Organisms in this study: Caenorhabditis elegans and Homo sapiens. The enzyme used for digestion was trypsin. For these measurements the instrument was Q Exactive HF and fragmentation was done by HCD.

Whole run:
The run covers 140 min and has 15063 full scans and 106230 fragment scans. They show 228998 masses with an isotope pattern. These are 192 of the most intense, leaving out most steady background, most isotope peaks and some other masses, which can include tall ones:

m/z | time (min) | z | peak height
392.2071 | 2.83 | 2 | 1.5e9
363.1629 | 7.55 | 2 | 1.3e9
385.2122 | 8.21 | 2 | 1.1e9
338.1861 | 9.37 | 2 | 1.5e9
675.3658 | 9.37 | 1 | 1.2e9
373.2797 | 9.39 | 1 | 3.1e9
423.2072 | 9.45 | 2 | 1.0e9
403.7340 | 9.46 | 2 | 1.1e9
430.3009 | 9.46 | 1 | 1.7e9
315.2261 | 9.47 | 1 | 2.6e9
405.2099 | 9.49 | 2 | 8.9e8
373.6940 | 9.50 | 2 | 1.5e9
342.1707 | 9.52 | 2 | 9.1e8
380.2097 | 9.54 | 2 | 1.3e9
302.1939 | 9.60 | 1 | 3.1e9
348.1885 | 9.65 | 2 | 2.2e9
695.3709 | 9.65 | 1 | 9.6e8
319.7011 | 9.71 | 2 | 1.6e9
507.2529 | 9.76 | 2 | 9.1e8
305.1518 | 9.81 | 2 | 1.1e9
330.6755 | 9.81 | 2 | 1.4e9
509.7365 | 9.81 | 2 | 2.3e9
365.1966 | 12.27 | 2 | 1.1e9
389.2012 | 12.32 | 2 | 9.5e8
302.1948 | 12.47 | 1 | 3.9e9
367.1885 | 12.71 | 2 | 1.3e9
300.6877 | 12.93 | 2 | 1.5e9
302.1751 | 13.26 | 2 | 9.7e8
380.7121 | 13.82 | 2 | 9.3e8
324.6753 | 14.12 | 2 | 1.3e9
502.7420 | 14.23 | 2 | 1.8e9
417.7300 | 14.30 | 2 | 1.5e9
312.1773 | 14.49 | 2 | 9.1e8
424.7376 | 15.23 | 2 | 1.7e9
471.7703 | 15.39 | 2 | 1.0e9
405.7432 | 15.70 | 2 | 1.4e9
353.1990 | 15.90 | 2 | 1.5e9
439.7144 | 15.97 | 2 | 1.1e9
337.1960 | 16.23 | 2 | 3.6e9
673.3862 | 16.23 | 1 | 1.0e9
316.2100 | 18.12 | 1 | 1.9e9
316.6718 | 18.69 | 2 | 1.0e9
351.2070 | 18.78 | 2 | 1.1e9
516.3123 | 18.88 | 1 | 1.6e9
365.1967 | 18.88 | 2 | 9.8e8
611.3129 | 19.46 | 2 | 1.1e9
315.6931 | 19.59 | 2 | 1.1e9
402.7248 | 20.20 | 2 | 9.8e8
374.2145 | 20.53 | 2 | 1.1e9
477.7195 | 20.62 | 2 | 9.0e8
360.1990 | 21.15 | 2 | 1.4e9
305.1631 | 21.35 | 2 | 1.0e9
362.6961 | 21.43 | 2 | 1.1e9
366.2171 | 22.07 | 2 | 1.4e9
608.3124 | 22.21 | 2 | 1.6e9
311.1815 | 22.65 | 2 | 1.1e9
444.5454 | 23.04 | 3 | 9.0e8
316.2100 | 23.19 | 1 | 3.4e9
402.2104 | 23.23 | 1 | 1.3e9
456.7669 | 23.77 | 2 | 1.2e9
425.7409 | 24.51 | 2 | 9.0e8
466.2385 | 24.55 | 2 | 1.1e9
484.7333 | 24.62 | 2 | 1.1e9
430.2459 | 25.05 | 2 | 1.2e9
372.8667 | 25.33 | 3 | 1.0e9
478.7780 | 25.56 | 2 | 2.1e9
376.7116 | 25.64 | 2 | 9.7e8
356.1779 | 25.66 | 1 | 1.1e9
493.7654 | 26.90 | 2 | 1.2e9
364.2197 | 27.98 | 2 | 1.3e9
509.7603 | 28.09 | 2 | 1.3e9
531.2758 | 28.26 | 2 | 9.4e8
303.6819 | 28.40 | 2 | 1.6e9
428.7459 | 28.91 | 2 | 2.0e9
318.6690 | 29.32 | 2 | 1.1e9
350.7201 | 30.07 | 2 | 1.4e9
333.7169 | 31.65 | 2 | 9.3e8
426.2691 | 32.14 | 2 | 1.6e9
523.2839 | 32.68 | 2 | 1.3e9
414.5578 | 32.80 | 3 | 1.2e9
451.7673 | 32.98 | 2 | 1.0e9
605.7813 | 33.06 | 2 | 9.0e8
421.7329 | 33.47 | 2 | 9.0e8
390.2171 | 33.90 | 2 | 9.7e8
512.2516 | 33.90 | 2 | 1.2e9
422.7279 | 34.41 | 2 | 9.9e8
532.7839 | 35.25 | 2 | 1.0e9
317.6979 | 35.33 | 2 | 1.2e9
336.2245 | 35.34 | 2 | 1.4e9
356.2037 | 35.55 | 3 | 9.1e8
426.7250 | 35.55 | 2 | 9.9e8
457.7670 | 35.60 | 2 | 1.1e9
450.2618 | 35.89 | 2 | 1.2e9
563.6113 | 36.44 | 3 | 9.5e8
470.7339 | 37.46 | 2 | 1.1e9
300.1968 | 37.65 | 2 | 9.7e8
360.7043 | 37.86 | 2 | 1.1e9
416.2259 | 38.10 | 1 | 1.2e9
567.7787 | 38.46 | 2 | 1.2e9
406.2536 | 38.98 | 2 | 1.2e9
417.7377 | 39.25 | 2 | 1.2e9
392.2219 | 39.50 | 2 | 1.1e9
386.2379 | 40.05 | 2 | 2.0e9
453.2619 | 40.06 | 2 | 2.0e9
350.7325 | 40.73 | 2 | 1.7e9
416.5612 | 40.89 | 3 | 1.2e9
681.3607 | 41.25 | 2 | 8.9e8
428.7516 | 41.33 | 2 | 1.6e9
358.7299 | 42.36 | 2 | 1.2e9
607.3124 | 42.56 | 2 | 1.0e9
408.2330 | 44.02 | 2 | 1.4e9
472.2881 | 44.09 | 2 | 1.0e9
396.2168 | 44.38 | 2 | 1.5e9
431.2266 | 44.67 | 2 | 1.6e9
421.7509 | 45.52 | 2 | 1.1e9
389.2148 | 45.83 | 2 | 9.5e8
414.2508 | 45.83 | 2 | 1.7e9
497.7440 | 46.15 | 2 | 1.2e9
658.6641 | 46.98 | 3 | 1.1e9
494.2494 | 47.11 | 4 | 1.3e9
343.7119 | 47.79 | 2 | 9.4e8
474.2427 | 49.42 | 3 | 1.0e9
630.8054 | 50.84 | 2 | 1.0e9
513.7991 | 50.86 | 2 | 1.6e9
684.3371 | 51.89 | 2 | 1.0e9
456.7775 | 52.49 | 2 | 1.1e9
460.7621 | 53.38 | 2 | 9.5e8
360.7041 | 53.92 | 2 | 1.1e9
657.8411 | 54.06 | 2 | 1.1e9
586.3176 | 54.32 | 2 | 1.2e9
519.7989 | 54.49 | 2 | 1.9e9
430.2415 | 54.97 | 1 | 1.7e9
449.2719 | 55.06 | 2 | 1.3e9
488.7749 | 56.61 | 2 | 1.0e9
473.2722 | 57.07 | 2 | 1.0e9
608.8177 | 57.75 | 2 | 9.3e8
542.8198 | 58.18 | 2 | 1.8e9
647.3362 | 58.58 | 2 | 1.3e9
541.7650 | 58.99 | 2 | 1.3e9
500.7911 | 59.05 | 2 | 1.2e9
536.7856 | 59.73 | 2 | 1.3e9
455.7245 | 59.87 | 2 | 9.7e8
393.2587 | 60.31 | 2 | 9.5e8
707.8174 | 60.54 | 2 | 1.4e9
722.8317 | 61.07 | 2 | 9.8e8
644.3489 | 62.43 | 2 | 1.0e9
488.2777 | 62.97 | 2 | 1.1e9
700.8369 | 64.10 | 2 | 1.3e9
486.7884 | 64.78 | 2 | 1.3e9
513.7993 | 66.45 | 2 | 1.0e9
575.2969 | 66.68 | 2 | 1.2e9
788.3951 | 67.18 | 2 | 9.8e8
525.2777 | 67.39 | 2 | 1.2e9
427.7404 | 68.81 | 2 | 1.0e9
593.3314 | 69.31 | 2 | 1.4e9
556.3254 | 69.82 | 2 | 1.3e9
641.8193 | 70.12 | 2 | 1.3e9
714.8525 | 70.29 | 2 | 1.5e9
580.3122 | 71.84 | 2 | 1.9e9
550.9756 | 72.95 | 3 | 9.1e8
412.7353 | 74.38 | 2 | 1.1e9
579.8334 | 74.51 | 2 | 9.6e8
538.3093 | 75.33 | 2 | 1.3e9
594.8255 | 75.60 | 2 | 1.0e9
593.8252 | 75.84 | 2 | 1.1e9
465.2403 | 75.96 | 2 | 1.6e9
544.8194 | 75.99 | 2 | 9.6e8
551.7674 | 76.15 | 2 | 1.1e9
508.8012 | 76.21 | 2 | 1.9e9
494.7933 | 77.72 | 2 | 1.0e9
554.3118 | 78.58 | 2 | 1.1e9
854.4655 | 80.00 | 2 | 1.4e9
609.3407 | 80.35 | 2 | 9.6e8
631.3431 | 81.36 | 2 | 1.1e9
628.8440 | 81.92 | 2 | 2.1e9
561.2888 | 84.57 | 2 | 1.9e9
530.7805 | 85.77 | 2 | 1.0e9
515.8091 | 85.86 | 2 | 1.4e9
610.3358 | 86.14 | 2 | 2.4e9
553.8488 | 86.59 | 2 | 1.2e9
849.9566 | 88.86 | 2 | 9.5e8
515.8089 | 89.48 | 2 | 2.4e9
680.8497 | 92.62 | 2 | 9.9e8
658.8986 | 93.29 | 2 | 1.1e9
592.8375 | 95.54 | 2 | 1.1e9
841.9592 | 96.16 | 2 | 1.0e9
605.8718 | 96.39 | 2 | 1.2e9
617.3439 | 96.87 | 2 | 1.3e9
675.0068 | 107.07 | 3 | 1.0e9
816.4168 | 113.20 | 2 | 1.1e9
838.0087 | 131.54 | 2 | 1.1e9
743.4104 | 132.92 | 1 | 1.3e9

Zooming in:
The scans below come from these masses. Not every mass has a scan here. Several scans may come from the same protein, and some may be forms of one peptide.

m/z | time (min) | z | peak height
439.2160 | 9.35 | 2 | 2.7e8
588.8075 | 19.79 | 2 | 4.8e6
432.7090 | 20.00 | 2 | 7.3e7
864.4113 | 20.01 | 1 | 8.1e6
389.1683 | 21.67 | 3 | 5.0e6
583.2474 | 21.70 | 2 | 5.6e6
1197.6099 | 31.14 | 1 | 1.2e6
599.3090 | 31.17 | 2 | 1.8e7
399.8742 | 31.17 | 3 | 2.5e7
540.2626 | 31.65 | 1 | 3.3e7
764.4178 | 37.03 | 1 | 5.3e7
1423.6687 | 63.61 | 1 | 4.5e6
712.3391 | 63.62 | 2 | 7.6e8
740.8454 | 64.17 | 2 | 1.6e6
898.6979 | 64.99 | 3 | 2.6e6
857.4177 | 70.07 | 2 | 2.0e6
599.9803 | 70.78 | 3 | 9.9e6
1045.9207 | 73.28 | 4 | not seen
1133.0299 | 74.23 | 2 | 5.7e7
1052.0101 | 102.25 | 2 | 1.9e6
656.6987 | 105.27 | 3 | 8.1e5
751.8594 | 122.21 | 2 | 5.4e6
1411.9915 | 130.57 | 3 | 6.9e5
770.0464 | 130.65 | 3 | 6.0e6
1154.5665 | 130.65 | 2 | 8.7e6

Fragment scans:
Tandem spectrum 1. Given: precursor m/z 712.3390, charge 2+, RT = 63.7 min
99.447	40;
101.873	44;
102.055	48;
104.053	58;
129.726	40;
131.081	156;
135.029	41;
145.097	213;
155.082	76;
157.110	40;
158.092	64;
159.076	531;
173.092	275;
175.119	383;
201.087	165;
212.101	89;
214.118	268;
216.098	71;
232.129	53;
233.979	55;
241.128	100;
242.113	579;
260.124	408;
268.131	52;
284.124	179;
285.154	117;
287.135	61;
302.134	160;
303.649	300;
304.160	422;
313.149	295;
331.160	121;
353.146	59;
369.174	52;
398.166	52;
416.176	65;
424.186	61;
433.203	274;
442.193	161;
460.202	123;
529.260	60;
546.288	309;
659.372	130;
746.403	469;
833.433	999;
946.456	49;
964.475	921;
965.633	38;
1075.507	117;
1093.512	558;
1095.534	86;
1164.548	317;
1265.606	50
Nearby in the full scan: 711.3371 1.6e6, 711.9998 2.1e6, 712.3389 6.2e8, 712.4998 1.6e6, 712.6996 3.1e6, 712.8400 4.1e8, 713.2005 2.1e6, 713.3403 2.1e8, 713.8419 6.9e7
Peak labels: 102.06 [imm E], 104.05 [imm M], 131.08 [a2], 145.10 [int. TA-CO], 155.08 [int. TA-H2O], 157.11 [y1-H2O], 158.09 [y1-NH3], 159.08 [b2], 173.09 [int. TA], 175.12 [y1], 201.09 [int. AE], 232.13 [a3], 242.11 [b3-H2O], 260.12 [b3], 284.12 [int. TAE-H2O], 287.14 [y2-NH3], 302.13 [int. TAE], 304.16 [y2], 313.15 [b4-H2O], 331.16 [b4], 416.18 [y3-NH3], 433.20 [y3], 442.19 [b5-H2O], 460.20 [b5], 529.26 [y4-NH3], 546.29 [y4], 659.37 [y5], 746.40 [y6], 833.43 [y7], 946.46 [y8-H2O], 964.48 [y8], 1075.51 [y9-H2O], 1093.51 [y9], 1164.55 [y10], 1265.61 [y11]
Interpretation: TGTAEMSSILEER
How sure: 0.99
From: ATP synthase F(1) complex subunit alpha, mitochondrial (ATP5F1A, P25705, Homo sapiens)

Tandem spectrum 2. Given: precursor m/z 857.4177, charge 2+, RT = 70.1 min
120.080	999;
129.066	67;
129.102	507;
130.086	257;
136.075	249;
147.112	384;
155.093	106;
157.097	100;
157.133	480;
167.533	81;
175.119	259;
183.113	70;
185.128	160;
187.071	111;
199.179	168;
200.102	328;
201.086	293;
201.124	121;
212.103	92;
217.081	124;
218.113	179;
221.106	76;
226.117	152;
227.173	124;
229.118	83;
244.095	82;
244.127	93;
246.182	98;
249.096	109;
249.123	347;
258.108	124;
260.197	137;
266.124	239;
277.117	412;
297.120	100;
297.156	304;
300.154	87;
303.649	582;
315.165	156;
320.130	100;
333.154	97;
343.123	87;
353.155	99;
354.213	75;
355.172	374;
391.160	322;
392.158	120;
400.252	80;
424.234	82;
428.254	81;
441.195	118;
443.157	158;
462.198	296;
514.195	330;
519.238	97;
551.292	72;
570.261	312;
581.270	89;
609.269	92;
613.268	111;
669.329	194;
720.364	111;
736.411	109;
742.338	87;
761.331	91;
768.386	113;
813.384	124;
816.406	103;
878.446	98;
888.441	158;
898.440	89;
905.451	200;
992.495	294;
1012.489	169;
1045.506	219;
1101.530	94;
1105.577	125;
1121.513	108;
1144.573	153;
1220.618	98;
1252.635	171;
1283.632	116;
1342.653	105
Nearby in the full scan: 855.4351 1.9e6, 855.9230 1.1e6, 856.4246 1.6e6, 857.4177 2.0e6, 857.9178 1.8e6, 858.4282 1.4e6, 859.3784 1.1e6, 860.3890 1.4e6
Peak labels: 120.08 [imm F], 200.10 [y2-H2O], 201.09 [y2-NH3], 218.11 [y2], 249.12 [a2], 277.12 [b2], 297.16 [int. VSQ-H2O], 315.17 [int. VSQ], 333.15 [int. NAF], 353.16 [int. SQH], 355.17 [y3], 391.16 [b3], 462.20 [b4], 570.26 [y5], 581.27 [a5], 609.27 [b5], 669.33 [y6], 905.45 [y8], 992.50 [y9], 1045.51 [b9], 1105.58 [y10], 1144.57 [b10], 1252.64 [y11]
Interpretation: FENAFLSHVVSQHQA
How sure: 0.99
From: ATP synthase F(1) complex subunit alpha, mitochondrial (ATP5F1A, P25705, Homo sapiens)

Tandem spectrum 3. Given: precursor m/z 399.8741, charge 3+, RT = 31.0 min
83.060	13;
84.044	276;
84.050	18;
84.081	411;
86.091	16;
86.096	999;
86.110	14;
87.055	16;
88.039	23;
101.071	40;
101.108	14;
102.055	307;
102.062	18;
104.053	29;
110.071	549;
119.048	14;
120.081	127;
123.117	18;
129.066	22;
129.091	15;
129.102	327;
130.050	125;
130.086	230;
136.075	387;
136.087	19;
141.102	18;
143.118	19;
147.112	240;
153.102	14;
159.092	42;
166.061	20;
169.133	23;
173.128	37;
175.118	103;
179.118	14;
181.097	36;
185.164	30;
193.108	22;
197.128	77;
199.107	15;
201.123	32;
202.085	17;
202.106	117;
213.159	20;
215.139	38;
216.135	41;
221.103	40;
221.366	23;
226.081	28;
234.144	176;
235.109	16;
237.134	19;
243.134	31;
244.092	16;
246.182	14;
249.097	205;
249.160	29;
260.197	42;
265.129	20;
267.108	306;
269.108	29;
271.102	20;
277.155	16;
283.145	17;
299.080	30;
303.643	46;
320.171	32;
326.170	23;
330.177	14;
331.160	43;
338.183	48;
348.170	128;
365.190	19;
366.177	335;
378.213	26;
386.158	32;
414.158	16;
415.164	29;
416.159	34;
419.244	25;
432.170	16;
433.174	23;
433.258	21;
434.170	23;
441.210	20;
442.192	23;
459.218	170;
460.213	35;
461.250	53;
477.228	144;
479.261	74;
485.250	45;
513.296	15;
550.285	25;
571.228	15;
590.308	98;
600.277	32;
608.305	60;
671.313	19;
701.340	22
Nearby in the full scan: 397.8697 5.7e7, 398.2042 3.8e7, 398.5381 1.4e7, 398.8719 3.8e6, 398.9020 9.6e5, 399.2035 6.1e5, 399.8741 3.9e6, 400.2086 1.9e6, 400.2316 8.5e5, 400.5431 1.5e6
Peak labels: 84.04 [imm E-H2O], 84.08 [imm K-NH3], 86.10 [imm L/I], 87.06 [imm N], 101.11 [imm K], 102.06 [a1], 110.07 [imm H], 129.10 [y1-H2O], 130.09 [y1-NH3], 147.11 [y1], 185.16 [int. VL-CO], 213.16 [int. VL], 215.14 [int. LE-CO], 216.14 [y2-H2O], 226.08 [int. EN-H2O], 234.14 [y2], 237.13 [int. HV], 243.13 [int. LE], 244.09 [int. EN], 249.10 [b2-H2O], 267.11 [b2], 330.18 [y3-H2O], 331.16 [y3-NH3], 338.18 [a3], 366.18 [b3], 459.22 [y4-H2O], 461.25 [b4-H2O], 477.23 [y4], 479.26 [b4], 590.31 [y5], 608.31 [b5], 701.34 [y6-H2O]
Interpretation: EHVLELENSK
How sure: 0.99
From: A-kinase anchor protein 1, mitochondrial (AKAP1, Q92667, Homo sapiens)

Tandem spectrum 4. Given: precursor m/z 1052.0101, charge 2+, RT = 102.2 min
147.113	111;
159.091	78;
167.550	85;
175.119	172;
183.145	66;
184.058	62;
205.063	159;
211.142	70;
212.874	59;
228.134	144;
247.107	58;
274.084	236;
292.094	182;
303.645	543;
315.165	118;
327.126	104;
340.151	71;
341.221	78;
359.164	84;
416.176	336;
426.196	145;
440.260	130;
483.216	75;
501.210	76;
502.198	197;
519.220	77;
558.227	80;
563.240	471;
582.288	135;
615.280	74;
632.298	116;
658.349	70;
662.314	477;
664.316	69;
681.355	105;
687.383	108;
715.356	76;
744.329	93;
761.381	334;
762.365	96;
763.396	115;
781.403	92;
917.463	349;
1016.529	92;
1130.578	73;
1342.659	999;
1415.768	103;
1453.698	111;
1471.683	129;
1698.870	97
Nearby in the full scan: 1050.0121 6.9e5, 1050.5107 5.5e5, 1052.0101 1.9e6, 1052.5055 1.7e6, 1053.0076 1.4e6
Peak labels: 147.11 [y1], 205.06 [b2], 228.13 [int. LN], 274.08 [b3-H2O], 292.09 [b3], 315.17 [int. SLN], 327.13 [int. PDN], 416.18 [y4], 426.20 [int. PDNV], 483.22 [int. PDNVG], 501.21 [b5-H2O], 502.20 [b5-NH3], 519.22 [b5], 563.24 [y5], 582.29 [int. PDNVGV], 615.28 [b6-NH3], 632.30 [b6], 662.31 [y6], 744.33 [b7-NH3], 761.38 [y7], 917.46 [y9], 1016.53 [y10], 1130.58 [y11], 1342.66 [y13], 1453.70 [y14-H2O], 1471.68 [y14]
Interpretation: GM(ox)SLNLEPDNVGVVVFGN(-nh3)DK
How sure: 0.70
From: ATP synthase F(1) complex subunit alpha, mitochondrial (ATP5F1A, P25705, Homo sapiens), if the peptide is right

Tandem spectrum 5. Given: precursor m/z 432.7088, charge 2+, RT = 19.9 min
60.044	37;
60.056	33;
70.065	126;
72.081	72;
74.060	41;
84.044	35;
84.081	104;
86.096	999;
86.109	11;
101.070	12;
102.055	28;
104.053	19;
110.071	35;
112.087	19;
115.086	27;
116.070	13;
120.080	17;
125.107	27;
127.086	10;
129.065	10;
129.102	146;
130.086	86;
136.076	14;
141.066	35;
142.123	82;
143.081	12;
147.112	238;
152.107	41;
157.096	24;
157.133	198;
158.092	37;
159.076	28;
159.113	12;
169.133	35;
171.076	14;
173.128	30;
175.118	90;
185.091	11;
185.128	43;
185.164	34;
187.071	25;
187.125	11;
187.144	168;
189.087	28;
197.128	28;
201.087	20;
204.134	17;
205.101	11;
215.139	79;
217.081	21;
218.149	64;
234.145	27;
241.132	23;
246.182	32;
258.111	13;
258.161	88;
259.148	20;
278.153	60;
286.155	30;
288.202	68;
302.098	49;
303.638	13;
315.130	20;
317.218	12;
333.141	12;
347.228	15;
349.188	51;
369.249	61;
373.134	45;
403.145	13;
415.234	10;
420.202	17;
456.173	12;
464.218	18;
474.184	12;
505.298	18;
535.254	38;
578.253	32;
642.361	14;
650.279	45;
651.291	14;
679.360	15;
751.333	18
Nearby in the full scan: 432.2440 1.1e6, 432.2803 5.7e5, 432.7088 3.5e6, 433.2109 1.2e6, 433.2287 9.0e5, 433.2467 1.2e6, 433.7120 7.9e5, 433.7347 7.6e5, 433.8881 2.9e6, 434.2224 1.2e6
Peak labels: 74.06 [imm T], 84.08 [imm K-NH3], 86.10 [imm L/I], 104.05 [imm M], 129.10 [y1-H2O], 130.09 [y1-NH3], 147.11 [y1], 159.08 [int. DA-CO], 187.07 [int. DA], 187.14 [a2], 189.09 [int. TD-CO], 197.13 [b2-H2O], 215.14 [b2], 217.08 [int. TD], 278.15 [y2], 302.10 [int. DAD], 349.19 [y3], 373.13 [int. DADA], 403.15 [int. TDAD], 464.22 [y4], 535.25 [y5], 650.28 [y6], 751.33 [y7]
Interpretation: LTDADAMK
How sure: 0.99
From: ATP synthase F(1) complex subunit alpha, mitochondrial (ATP5F1A, P25705, Homo sapiens)

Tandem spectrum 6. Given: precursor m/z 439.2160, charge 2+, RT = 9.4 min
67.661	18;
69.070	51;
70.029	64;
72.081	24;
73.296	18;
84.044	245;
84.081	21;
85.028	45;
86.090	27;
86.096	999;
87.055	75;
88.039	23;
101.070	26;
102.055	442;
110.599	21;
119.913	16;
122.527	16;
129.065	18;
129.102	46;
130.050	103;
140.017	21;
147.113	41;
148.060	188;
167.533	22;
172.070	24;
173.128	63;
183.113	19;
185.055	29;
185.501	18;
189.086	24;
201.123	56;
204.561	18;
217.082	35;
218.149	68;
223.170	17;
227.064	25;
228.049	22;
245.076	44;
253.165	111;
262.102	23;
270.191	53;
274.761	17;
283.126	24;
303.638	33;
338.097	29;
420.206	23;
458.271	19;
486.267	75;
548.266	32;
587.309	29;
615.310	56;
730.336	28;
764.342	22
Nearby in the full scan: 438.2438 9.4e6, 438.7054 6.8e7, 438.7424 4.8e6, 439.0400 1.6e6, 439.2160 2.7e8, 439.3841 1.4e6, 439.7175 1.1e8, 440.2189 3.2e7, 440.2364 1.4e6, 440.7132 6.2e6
Peak labels: 84.04 [imm E-H2O], 84.08 [imm K-NH3], 86.10 [imm L/I], 88.04 [imm D], 101.07 [imm Q], 102.06 [imm E], 129.10 [y1-H2O], 147.11 [y1], 173.13 [a2], 183.11 [b2-H2O], 201.12 [b2], 218.15 [y2], 420.21 [y4], 548.27 [y5], 764.34 [y7]
Interpretation: ISEQSDAK
How sure: 0.99
From: ATP synthase F(1) complex subunit alpha, mitochondrial (ATP5F1A, P25705, Homo sapiens)

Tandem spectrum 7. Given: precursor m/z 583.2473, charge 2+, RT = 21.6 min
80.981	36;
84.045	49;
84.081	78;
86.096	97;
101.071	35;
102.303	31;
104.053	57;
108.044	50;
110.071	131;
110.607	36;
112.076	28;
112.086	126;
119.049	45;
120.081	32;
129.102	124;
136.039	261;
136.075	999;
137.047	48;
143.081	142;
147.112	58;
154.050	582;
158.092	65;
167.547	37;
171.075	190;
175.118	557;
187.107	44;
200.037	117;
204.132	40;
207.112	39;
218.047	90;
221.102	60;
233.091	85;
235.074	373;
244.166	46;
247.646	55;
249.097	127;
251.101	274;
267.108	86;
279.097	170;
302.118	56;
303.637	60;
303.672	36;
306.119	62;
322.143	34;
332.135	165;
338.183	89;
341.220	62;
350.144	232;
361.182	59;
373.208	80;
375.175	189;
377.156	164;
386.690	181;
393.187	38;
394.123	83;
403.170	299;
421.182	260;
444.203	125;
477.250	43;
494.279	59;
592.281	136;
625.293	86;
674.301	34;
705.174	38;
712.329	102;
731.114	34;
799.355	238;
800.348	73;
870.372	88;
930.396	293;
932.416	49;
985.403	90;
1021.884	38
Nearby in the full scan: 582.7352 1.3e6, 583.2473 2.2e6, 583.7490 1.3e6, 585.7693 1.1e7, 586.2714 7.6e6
Peak labels: 112.09 [imm R-NH3], 136.08 [imm Y], 158.09 [y1-NH3], 175.12 [y1], 251.10 [a2], 279.10 [b2], 338.18 [y2], 386.69 [y5++], 394.12 [b3], 444.20 [y6++], 477.25 [y3-NH3], 494.28 [y3], 592.28 [y4-NH3], 870.37 [y6-NH3], 985.40 [y7-NH3]
Interpretation: YDDYDRYR
How sure: 0.90
From: Serine/arginine-rich splicing factor 10 (SRSF10, O75494, Homo sapiens)
Likely also present: SM(ox)MSSYTADR, 2+, precursor 582.74. Ions: 235.07 [b2], 361.18 [y3], 625.29 [y5], 712.33 [y6], 799.36 [y7], 930.40 [y8]

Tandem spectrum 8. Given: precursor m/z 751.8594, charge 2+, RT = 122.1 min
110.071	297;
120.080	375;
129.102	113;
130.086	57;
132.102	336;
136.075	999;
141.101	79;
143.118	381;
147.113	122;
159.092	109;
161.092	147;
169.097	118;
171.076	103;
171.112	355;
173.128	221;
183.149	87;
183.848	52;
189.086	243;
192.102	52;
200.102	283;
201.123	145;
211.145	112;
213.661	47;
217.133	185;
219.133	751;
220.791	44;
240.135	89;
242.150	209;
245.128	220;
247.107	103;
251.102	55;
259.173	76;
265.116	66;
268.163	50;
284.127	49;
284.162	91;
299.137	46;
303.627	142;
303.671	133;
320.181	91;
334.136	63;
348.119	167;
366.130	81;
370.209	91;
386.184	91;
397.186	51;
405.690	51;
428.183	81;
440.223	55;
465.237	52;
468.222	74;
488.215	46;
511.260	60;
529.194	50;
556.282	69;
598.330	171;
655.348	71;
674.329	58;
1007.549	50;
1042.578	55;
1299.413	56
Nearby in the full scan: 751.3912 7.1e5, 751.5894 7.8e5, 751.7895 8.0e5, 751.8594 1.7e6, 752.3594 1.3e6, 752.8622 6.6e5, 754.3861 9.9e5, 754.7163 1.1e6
Peak labels: 132.10 [y1], 136.08 [imm Y], 143.12 [a2], 159.09 [imm W], 161.09 [int. TS-CO], 171.08 [int. TS-H2O], 171.11 [b2], 189.09 [int. TS], 200.10 [int. AQ], 201.12 [y2-H2O], 219.13 [y2], 242.15 [b3], 247.11 [int. YT-H2O], 251.10 [int. SY], 265.12 [int. YT], 320.18 [y3], 348.12 [int. DSY-H2O], 366.13 [int. DSY], 370.21 [b4], 386.18 [int. AQW], 428.18 [int. YYT], 465.24 [y4-H2O], 488.22 [int. WVDS], 529.19 [int. DSYY], 556.28 [b5], 655.35 [b6]
Interpretation: GLAQWVDSYYTSL
How sure: 0.99
From: A-kinase anchor protein 1, mitochondrial (AKAP1, Q92667, Homo sapiens)

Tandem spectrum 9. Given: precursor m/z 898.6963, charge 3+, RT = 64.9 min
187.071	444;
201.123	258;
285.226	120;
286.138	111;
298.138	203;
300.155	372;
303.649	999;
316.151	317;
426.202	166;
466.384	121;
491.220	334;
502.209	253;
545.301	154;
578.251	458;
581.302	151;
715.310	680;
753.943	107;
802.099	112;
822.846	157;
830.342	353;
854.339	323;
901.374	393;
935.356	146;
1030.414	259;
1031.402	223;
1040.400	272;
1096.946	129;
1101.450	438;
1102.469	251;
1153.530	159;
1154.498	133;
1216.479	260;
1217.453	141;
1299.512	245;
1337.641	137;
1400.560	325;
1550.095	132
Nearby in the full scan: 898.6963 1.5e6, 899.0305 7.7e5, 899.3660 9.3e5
Peak labels: 187.07 [b2], 201.12 [int. LS], 286.14 [int. DLG], 298.14 [int. LSD-H2O], 300.16 [b3], 316.15 [int. LSD], 491.22 [y5], 502.21 [b5], 578.25 [y6], 715.31 [y7], 830.34 [y8], 854.34 [y16++], 901.37 [y9], 1030.41 [y10], 1031.40 [y20-H2O++], 1040.40 [y20++], 1096.95 [y21++], 1101.45 [y11], 1216.48 [y12], 1299.51 [y13-CH4SO], 1400.56 [y14-CH4SO]
Interpretation: GELSDLGAEDGWTM(ox)DAEADHSGGSDR
How sure: 0.99
From: A-kinase anchor protein 1, mitochondrial (AKAP1, Q92667, Homo sapiens)

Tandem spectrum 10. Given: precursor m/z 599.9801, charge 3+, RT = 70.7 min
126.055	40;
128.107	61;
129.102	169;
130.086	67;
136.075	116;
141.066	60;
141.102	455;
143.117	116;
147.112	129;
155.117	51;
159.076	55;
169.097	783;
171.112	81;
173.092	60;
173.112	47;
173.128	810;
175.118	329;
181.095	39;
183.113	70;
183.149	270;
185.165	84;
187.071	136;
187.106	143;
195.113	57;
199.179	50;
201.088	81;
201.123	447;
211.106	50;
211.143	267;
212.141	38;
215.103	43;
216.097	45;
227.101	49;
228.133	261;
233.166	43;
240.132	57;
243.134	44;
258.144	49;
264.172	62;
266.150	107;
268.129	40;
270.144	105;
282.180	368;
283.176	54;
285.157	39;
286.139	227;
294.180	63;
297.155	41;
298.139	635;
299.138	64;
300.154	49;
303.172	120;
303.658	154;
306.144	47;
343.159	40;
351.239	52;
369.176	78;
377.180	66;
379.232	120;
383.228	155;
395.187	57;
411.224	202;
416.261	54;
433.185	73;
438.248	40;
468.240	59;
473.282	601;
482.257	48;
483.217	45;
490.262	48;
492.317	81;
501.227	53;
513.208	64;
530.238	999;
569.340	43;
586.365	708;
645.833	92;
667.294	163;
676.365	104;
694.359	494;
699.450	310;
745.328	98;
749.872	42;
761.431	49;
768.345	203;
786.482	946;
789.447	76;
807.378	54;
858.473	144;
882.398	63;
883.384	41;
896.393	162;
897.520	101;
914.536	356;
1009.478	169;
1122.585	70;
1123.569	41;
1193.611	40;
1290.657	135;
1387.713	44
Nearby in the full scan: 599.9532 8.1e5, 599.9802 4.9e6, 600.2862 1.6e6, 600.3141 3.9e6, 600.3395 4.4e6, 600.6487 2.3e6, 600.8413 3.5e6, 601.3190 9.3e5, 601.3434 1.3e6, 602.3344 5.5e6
Peak labels: 159.08 [y1-NH3], 183.15 [a2], 211.14 [b2], 264.17 [b3-H2O], 266.15 [int. PPA], 282.18 [b3], 298.14 [int. PAE], 379.23 [int. PPAL], 383.23 [a4], 411.22 [b4], 433.19 [y3], 490.26 [b5-H2O], 492.32 [int. PPALL], 513.21 [y4-NH3], 530.24 [y4], 645.83 [y11++], 667.29 [y5], 676.37 [b7], 694.36 [y12++], 749.87 [y13-H2O++], 768.35 [y6], 789.45 [b8], 896.39 [y7], 1009.48 [y8], 1193.61 [y10], 1290.66 [y11], 1387.71 [y12]
Interpretation: LPAEPPALLQTHPPC(cam)R(cit)
How sure: 0.30
From: A-kinase anchor protein 1, mitochondrial (AKAP1, Q92667, Homo sapiens), if the peptide is right

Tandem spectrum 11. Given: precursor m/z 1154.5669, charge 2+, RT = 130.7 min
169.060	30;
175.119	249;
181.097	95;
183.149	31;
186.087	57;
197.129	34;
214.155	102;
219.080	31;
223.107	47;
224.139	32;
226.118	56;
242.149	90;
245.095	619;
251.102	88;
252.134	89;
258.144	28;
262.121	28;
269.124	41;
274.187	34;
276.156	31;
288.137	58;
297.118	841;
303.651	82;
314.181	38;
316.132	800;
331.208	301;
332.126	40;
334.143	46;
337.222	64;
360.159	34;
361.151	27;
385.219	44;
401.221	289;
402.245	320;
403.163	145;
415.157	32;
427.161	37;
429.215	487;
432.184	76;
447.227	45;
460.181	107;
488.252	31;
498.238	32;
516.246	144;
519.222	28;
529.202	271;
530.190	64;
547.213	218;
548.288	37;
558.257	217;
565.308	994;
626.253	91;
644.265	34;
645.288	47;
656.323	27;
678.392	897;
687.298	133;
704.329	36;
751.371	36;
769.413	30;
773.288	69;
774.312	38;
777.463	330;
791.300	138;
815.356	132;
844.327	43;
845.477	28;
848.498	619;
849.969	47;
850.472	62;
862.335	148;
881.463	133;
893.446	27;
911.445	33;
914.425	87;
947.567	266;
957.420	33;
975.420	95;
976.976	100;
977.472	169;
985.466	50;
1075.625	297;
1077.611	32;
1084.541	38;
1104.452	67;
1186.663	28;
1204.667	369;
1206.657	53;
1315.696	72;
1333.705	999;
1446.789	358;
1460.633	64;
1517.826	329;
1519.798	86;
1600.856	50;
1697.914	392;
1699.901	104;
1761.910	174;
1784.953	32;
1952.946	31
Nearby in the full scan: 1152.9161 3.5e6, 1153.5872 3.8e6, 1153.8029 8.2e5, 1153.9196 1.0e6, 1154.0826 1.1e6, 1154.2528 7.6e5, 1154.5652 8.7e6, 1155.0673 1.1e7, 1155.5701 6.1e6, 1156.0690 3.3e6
Peak labels: 169.06 [b2], 175.12 [y1], 186.09 [int. GQ], 219.08 [int. M(ox)A], 223.11 [int. YS-CO], 245.10 [int. PM(ox)], 251.10 [int. YS], 269.12 [a3], 274.19 [y2], 297.12 [b3], 314.18 [y3-NH3], 316.13 [int. PM(ox)A], 331.21 [y3], 332.13 [int. SPM(ox)], 385.22 [y4-NH3], 402.25 [y4], 403.16 [int. SPM(ox)A], 429.22 [int. PM(ox)AI], 432.18 [a4], 460.18 [b4], 519.22 [a5], 529.20 [b5-H2O], 530.19 [b5-NH3], 547.21 [b5], 558.26 [int. PM(ox)AIE], 565.31 [y5], 626.25 [b6-H2O], 644.27 [b6], 678.39 [y6], 687.30 [int. PM(ox)AIEE], 773.29 [b7-H2O], 777.46 [y7], 791.30 [b7], 844.33 [b8-H2O], 848.50 [y8], 862.34 [b8], 881.46 [y16++], 947.57 [y9], 957.42 [b9-H2O], 975.42 [b9], 1075.63 [y10], 1186.66 [y11-H2O], 1204.67 [y11], 1315.70 [y12-H2O], 1333.71 [y12], 1446.79 [y13], 1460.63 [b13], 1517.83 [y14], 1600.86 [y15-CH4SO], 1697.91 [y16-CH4SO], 1761.91 [y16], 1784.95 [y17-CH4SO]
Interpretation: (pyro)-QGQYSPM(ox)AIEEQVAVIYAGVR
How sure: 0.99
From: ATP synthase F(1) complex subunit alpha, mitochondrial (ATP5F1A, P25705, Homo sapiens)

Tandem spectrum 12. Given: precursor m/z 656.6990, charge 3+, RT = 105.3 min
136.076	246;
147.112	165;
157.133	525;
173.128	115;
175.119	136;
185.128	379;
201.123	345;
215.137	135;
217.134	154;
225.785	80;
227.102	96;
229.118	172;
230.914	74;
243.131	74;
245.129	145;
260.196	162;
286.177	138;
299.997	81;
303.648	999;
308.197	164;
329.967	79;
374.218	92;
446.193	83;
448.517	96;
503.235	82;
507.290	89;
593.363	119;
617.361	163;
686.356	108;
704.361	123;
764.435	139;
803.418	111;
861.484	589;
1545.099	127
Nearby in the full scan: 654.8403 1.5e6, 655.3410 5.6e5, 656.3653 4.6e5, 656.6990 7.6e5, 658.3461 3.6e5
Peak labels: 147.11 [y1], 157.13 [a2], 185.13 [b2], 260.20 [y2], 286.18 [b3], 308.20 [int. PPL], 593.36 [b6], 617.36 [y6], 764.44 [y7], 861.48 [y8]
Interpretation: AITPPLPESTVPFSNGVLK with an M+1 precursor
How sure: 0.90
From: A-kinase anchor protein 1, mitochondrial (AKAP1, Q92667, Homo sapiens)

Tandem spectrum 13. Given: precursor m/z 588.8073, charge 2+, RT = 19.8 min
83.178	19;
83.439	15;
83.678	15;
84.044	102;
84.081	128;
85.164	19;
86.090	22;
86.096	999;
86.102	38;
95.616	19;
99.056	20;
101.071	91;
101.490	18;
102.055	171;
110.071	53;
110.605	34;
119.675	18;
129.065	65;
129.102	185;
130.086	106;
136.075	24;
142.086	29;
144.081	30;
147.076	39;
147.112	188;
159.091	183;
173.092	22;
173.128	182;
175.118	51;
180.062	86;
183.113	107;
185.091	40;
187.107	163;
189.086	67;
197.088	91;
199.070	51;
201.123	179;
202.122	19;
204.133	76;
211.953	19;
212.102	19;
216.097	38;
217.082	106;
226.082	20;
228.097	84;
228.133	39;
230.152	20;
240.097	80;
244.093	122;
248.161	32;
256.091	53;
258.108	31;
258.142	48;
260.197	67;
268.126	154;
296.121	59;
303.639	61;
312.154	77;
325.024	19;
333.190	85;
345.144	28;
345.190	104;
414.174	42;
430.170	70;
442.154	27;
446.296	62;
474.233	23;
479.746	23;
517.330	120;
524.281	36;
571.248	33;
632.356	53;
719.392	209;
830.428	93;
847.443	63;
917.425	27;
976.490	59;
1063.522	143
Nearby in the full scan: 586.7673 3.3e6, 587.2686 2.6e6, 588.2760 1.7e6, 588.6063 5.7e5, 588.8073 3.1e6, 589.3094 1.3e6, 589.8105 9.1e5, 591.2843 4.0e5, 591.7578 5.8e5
Compared with scan 6, the neutral mass is about 299.18 Da heavier. Shared peaks include that scan's b2 and y1. Shifted by that mass: that scan's y2 to 517.33 (y4 here), y4 to 719.39 (y6 here), y5 to 847.44 (y7 here), y7 to 1063.52 (y9 here).
Peak labels: 84.04 [imm E-H2O], 84.08 [imm K-NH3], 86.10 [imm L/I], 101.07 [imm Q], 102.06 [imm E], 129.10 [y1-H2O], 130.09 [y1-NH3], 147.11 [y1], 173.13 [a2], 183.11 [b2-H2O], 189.09 [int. SE-CO], 199.07 [int. SE-H2O], 201.12 [b2], 216.10 [int. QS], 217.08 [int. SE], 240.10 [int. EQ-H2O], 258.11 [int. EQ], 258.14 [int. AK(cm)], 260.20 [y2], 312.15 [b3-H2O], 446.30 [y3], 479.75 [y8-H2O++], 517.33 [y4], 632.36 [y5], 719.39 [y6], 830.43 [y7-NH3], 847.44 [y7], 917.43 [b8], 976.49 [y8], 1063.52 [y9]
Interpretation: ISEQSDAK(cm)LK
How sure: 0.75
From: ATP synthase F(1) complex subunit alpha, mitochondrial (ATP5F1A, P25705, Homo sapiens), if the peptide is right

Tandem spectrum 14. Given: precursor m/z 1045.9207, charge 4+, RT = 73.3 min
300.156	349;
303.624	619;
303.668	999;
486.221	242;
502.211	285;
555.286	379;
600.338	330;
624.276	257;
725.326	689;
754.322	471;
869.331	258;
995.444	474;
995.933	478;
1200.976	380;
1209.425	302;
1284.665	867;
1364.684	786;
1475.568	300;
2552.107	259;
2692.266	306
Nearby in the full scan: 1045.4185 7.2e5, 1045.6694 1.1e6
Peak labels: 300.16 [b3], 502.21 [b5], 754.32 [y6], 1200.98 [y22++]
Interpretation: GELSDLGAEDGWTMDAEADHSGGSDRNSM(ox)DSVDSC(cam)C(cam)SLK with an M+3 precursor
How sure: 0.55
From: A-kinase anchor protein 1, mitochondrial (AKAP1, Q92667, Homo sapiens), if the peptide is right

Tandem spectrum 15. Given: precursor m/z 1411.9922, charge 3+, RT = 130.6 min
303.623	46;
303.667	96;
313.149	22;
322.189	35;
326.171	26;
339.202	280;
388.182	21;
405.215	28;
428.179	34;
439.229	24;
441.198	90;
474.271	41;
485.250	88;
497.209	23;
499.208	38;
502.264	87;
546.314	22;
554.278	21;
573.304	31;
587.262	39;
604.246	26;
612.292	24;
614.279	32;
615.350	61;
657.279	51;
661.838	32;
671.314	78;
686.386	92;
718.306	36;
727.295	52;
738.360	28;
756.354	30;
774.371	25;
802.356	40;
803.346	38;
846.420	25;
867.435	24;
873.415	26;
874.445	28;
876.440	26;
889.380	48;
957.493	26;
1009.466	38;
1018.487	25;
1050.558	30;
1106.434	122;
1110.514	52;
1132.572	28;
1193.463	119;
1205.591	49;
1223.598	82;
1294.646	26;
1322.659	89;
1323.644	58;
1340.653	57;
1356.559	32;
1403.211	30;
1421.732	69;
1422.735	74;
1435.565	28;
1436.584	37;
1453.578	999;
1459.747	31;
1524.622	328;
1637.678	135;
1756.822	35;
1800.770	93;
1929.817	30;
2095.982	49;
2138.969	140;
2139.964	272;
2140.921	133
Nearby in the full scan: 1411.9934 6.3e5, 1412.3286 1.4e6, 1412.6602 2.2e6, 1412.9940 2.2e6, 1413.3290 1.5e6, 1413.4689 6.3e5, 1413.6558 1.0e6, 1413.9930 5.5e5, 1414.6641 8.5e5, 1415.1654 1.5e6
Peak labels: 322.19 [y2], 339.20 [int. PLQ], 405.22 [int. LQY], 485.25 [y3], 502.26 [int. PLQY], 587.26 [b6], 612.29 [b11++], 615.35 [int. PLQYL], 661.84 [b12++], 671.31 [y5], 686.39 [int. PLQYLA], 718.31 [b7], 727.30 [y12++], 802.36 [y6], 867.44 [b17-H2O++], 876.44 [b17++], 889.38 [y7], 1009.47 [b9], 1106.43 [y9], 1110.51 [b10], 1193.46 [y10], 1205.59 [b11-H2O], 1223.60 [b11], 1322.66 [b12], 1421.73 [b13], 1422.74 [b13 13C], 1435.57 [y12-H2O], 1453.58 [y12], 1524.62 [y13], 1637.68 [y14], 1800.77 [y15], 2095.98 [b21], 2138.97 [y18], 2139.96 [y18 13C]
Interpretation: LTDADAMKYTIVVSATASDAAPLQYLAPYSGC(cam)SMGEYFR
How sure: 0.99
From: ATP synthase F(1) complex subunit alpha, mitochondrial (ATP5F1A, P25705, Homo sapiens)

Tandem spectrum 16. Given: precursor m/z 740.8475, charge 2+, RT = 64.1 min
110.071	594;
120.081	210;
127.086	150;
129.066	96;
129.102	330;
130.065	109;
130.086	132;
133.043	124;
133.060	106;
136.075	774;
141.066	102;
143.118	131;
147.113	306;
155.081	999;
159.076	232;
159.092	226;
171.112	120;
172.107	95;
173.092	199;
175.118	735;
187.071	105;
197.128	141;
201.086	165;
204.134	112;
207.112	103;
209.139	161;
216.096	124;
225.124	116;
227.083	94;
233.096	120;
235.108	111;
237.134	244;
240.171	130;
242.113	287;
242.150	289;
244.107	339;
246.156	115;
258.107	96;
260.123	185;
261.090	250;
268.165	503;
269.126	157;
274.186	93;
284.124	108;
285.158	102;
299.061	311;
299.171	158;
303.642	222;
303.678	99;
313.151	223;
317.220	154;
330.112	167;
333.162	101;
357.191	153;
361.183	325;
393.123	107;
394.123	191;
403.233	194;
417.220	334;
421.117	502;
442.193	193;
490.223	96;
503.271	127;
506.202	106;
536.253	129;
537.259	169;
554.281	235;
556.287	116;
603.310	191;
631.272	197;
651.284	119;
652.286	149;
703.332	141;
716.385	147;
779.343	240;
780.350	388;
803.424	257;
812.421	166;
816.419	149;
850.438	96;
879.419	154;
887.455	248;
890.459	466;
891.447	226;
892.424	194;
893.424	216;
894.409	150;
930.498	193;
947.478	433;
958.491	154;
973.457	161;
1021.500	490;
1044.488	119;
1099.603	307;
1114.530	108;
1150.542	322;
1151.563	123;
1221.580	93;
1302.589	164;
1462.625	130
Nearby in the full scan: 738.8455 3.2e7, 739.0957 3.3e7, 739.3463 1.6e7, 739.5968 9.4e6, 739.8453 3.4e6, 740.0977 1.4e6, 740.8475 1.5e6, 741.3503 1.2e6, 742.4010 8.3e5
Against scan 1, the neutral mass is about 57.02 Da heavier. Recurring here: scan 1's b2, b3 and y1. Shifted by that mass: that scan's y2 to 361.18, y3 to 490.22, y4 to 603.31, y5 to 716.39, y6 to 803.42.
Peak labels: 141.07 [b2-H2O], 159.08 [b2], 175.12 [y1], 242.11 [b3-H2O], 260.12 [b3], 313.15 [b4-H2O], 361.18 [y2], 442.19 [b5-H2O], 490.22 [y3], 603.31 [y4], 716.39 [y5], 803.42 [y6], 890.46 [y7], 973.46 [b10-H2O], 1021.50 [y8], 1150.54 [y9], 1221.58 [y10]
Interpretation: TGTAEMSSILEE(cam)R
How sure: 0.70
From: ATP synthase F(1) complex subunit alpha, mitochondrial (ATP5F1A, P25705, Homo sapiens), if the peptide is right

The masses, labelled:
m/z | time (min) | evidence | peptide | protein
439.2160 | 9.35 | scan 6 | ISEQSDAK | ATP5F1A
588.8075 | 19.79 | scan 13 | ISEQSDAK(cm)LK (uncertain) | ATP5F1A, if the peptide is right
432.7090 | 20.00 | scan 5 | LTDADAMK | ATP5F1A
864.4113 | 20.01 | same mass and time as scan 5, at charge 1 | LTDADAMK | ATP5F1A
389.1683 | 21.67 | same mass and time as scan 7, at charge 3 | YDDYDRYR | SRSF10
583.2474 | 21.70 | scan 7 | YDDYDRYR | SRSF10
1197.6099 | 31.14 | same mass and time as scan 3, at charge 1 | EHVLELENSK | AKAP1
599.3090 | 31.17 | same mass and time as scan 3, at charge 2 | EHVLELENSK | AKAP1
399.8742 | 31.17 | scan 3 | EHVLELENSK | AKAP1
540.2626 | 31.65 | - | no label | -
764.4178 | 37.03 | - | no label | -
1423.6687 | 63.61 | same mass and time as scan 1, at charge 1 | TGTAEMSSILEER | ATP5F1A
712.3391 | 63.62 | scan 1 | TGTAEMSSILEER | ATP5F1A
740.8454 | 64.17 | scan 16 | TGTAEMSSILEE(cam)R (uncertain) | ATP5F1A, if the peptide is right
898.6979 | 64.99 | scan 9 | GELSDLGAEDGWTM(ox)DAEADHSGGSDR | AKAP1
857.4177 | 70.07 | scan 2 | FENAFLSHVVSQHQA | ATP5F1A
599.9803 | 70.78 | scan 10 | LPAEPPALLQTHPPC(cam)R(cit) (only a guess) | AKAP1, if the peptide is right
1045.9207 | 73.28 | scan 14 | GELSDLGAEDGWTMDAEADHSGGSDRNSM(ox)DSVDSC(cam)C(cam)SLK with an M+3 precursor (uncertain) | AKAP1, if the peptide is right
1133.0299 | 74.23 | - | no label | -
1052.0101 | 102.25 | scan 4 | GM(ox)SLNLEPDNVGVVVFGN(-nh3)DK (uncertain) | ATP5F1A, if the peptide is right
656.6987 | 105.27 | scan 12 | AITPPLPESTVPFSNGVLK with an M+1 precursor | AKAP1
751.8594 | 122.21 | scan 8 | GLAQWVDSYYTSL | AKAP1
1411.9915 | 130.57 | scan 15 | LTDADAMKYTIVVSATASDAAPLQYLAPYSGC(cam)SMGEYFR | ATP5F1A
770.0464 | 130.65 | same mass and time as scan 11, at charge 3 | (pyro)-QGQYSPM(ox)AIEEQVAVIYAGVR | ATP5F1A
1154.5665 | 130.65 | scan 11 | (pyro)-QGQYSPM(ox)AIEEQVAVIYAGVR | ATP5F1A

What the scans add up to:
- Scans 1, 2, 5, 6, 11 and 15: 6 peptides of ATP synthase F(1) complex subunit alpha, mitochondrial (ATP5F1A, P25705, Homo sapiens). These scans cover residues 46-58, 263-301, 473-493, 507-521 and 532-539 of its 553 residues. Scans 4, 13 and 16 may belong here too.
- Scans 3, 8, 9 and 12: 4 peptides of A-kinase anchor protein 1, mitochondrial (AKAP1, Q92667, Homo sapiens). These scans cover residues 223-232, 531-575 and 891-903 of its 903 residues. Scans 10 and 14 may belong here too.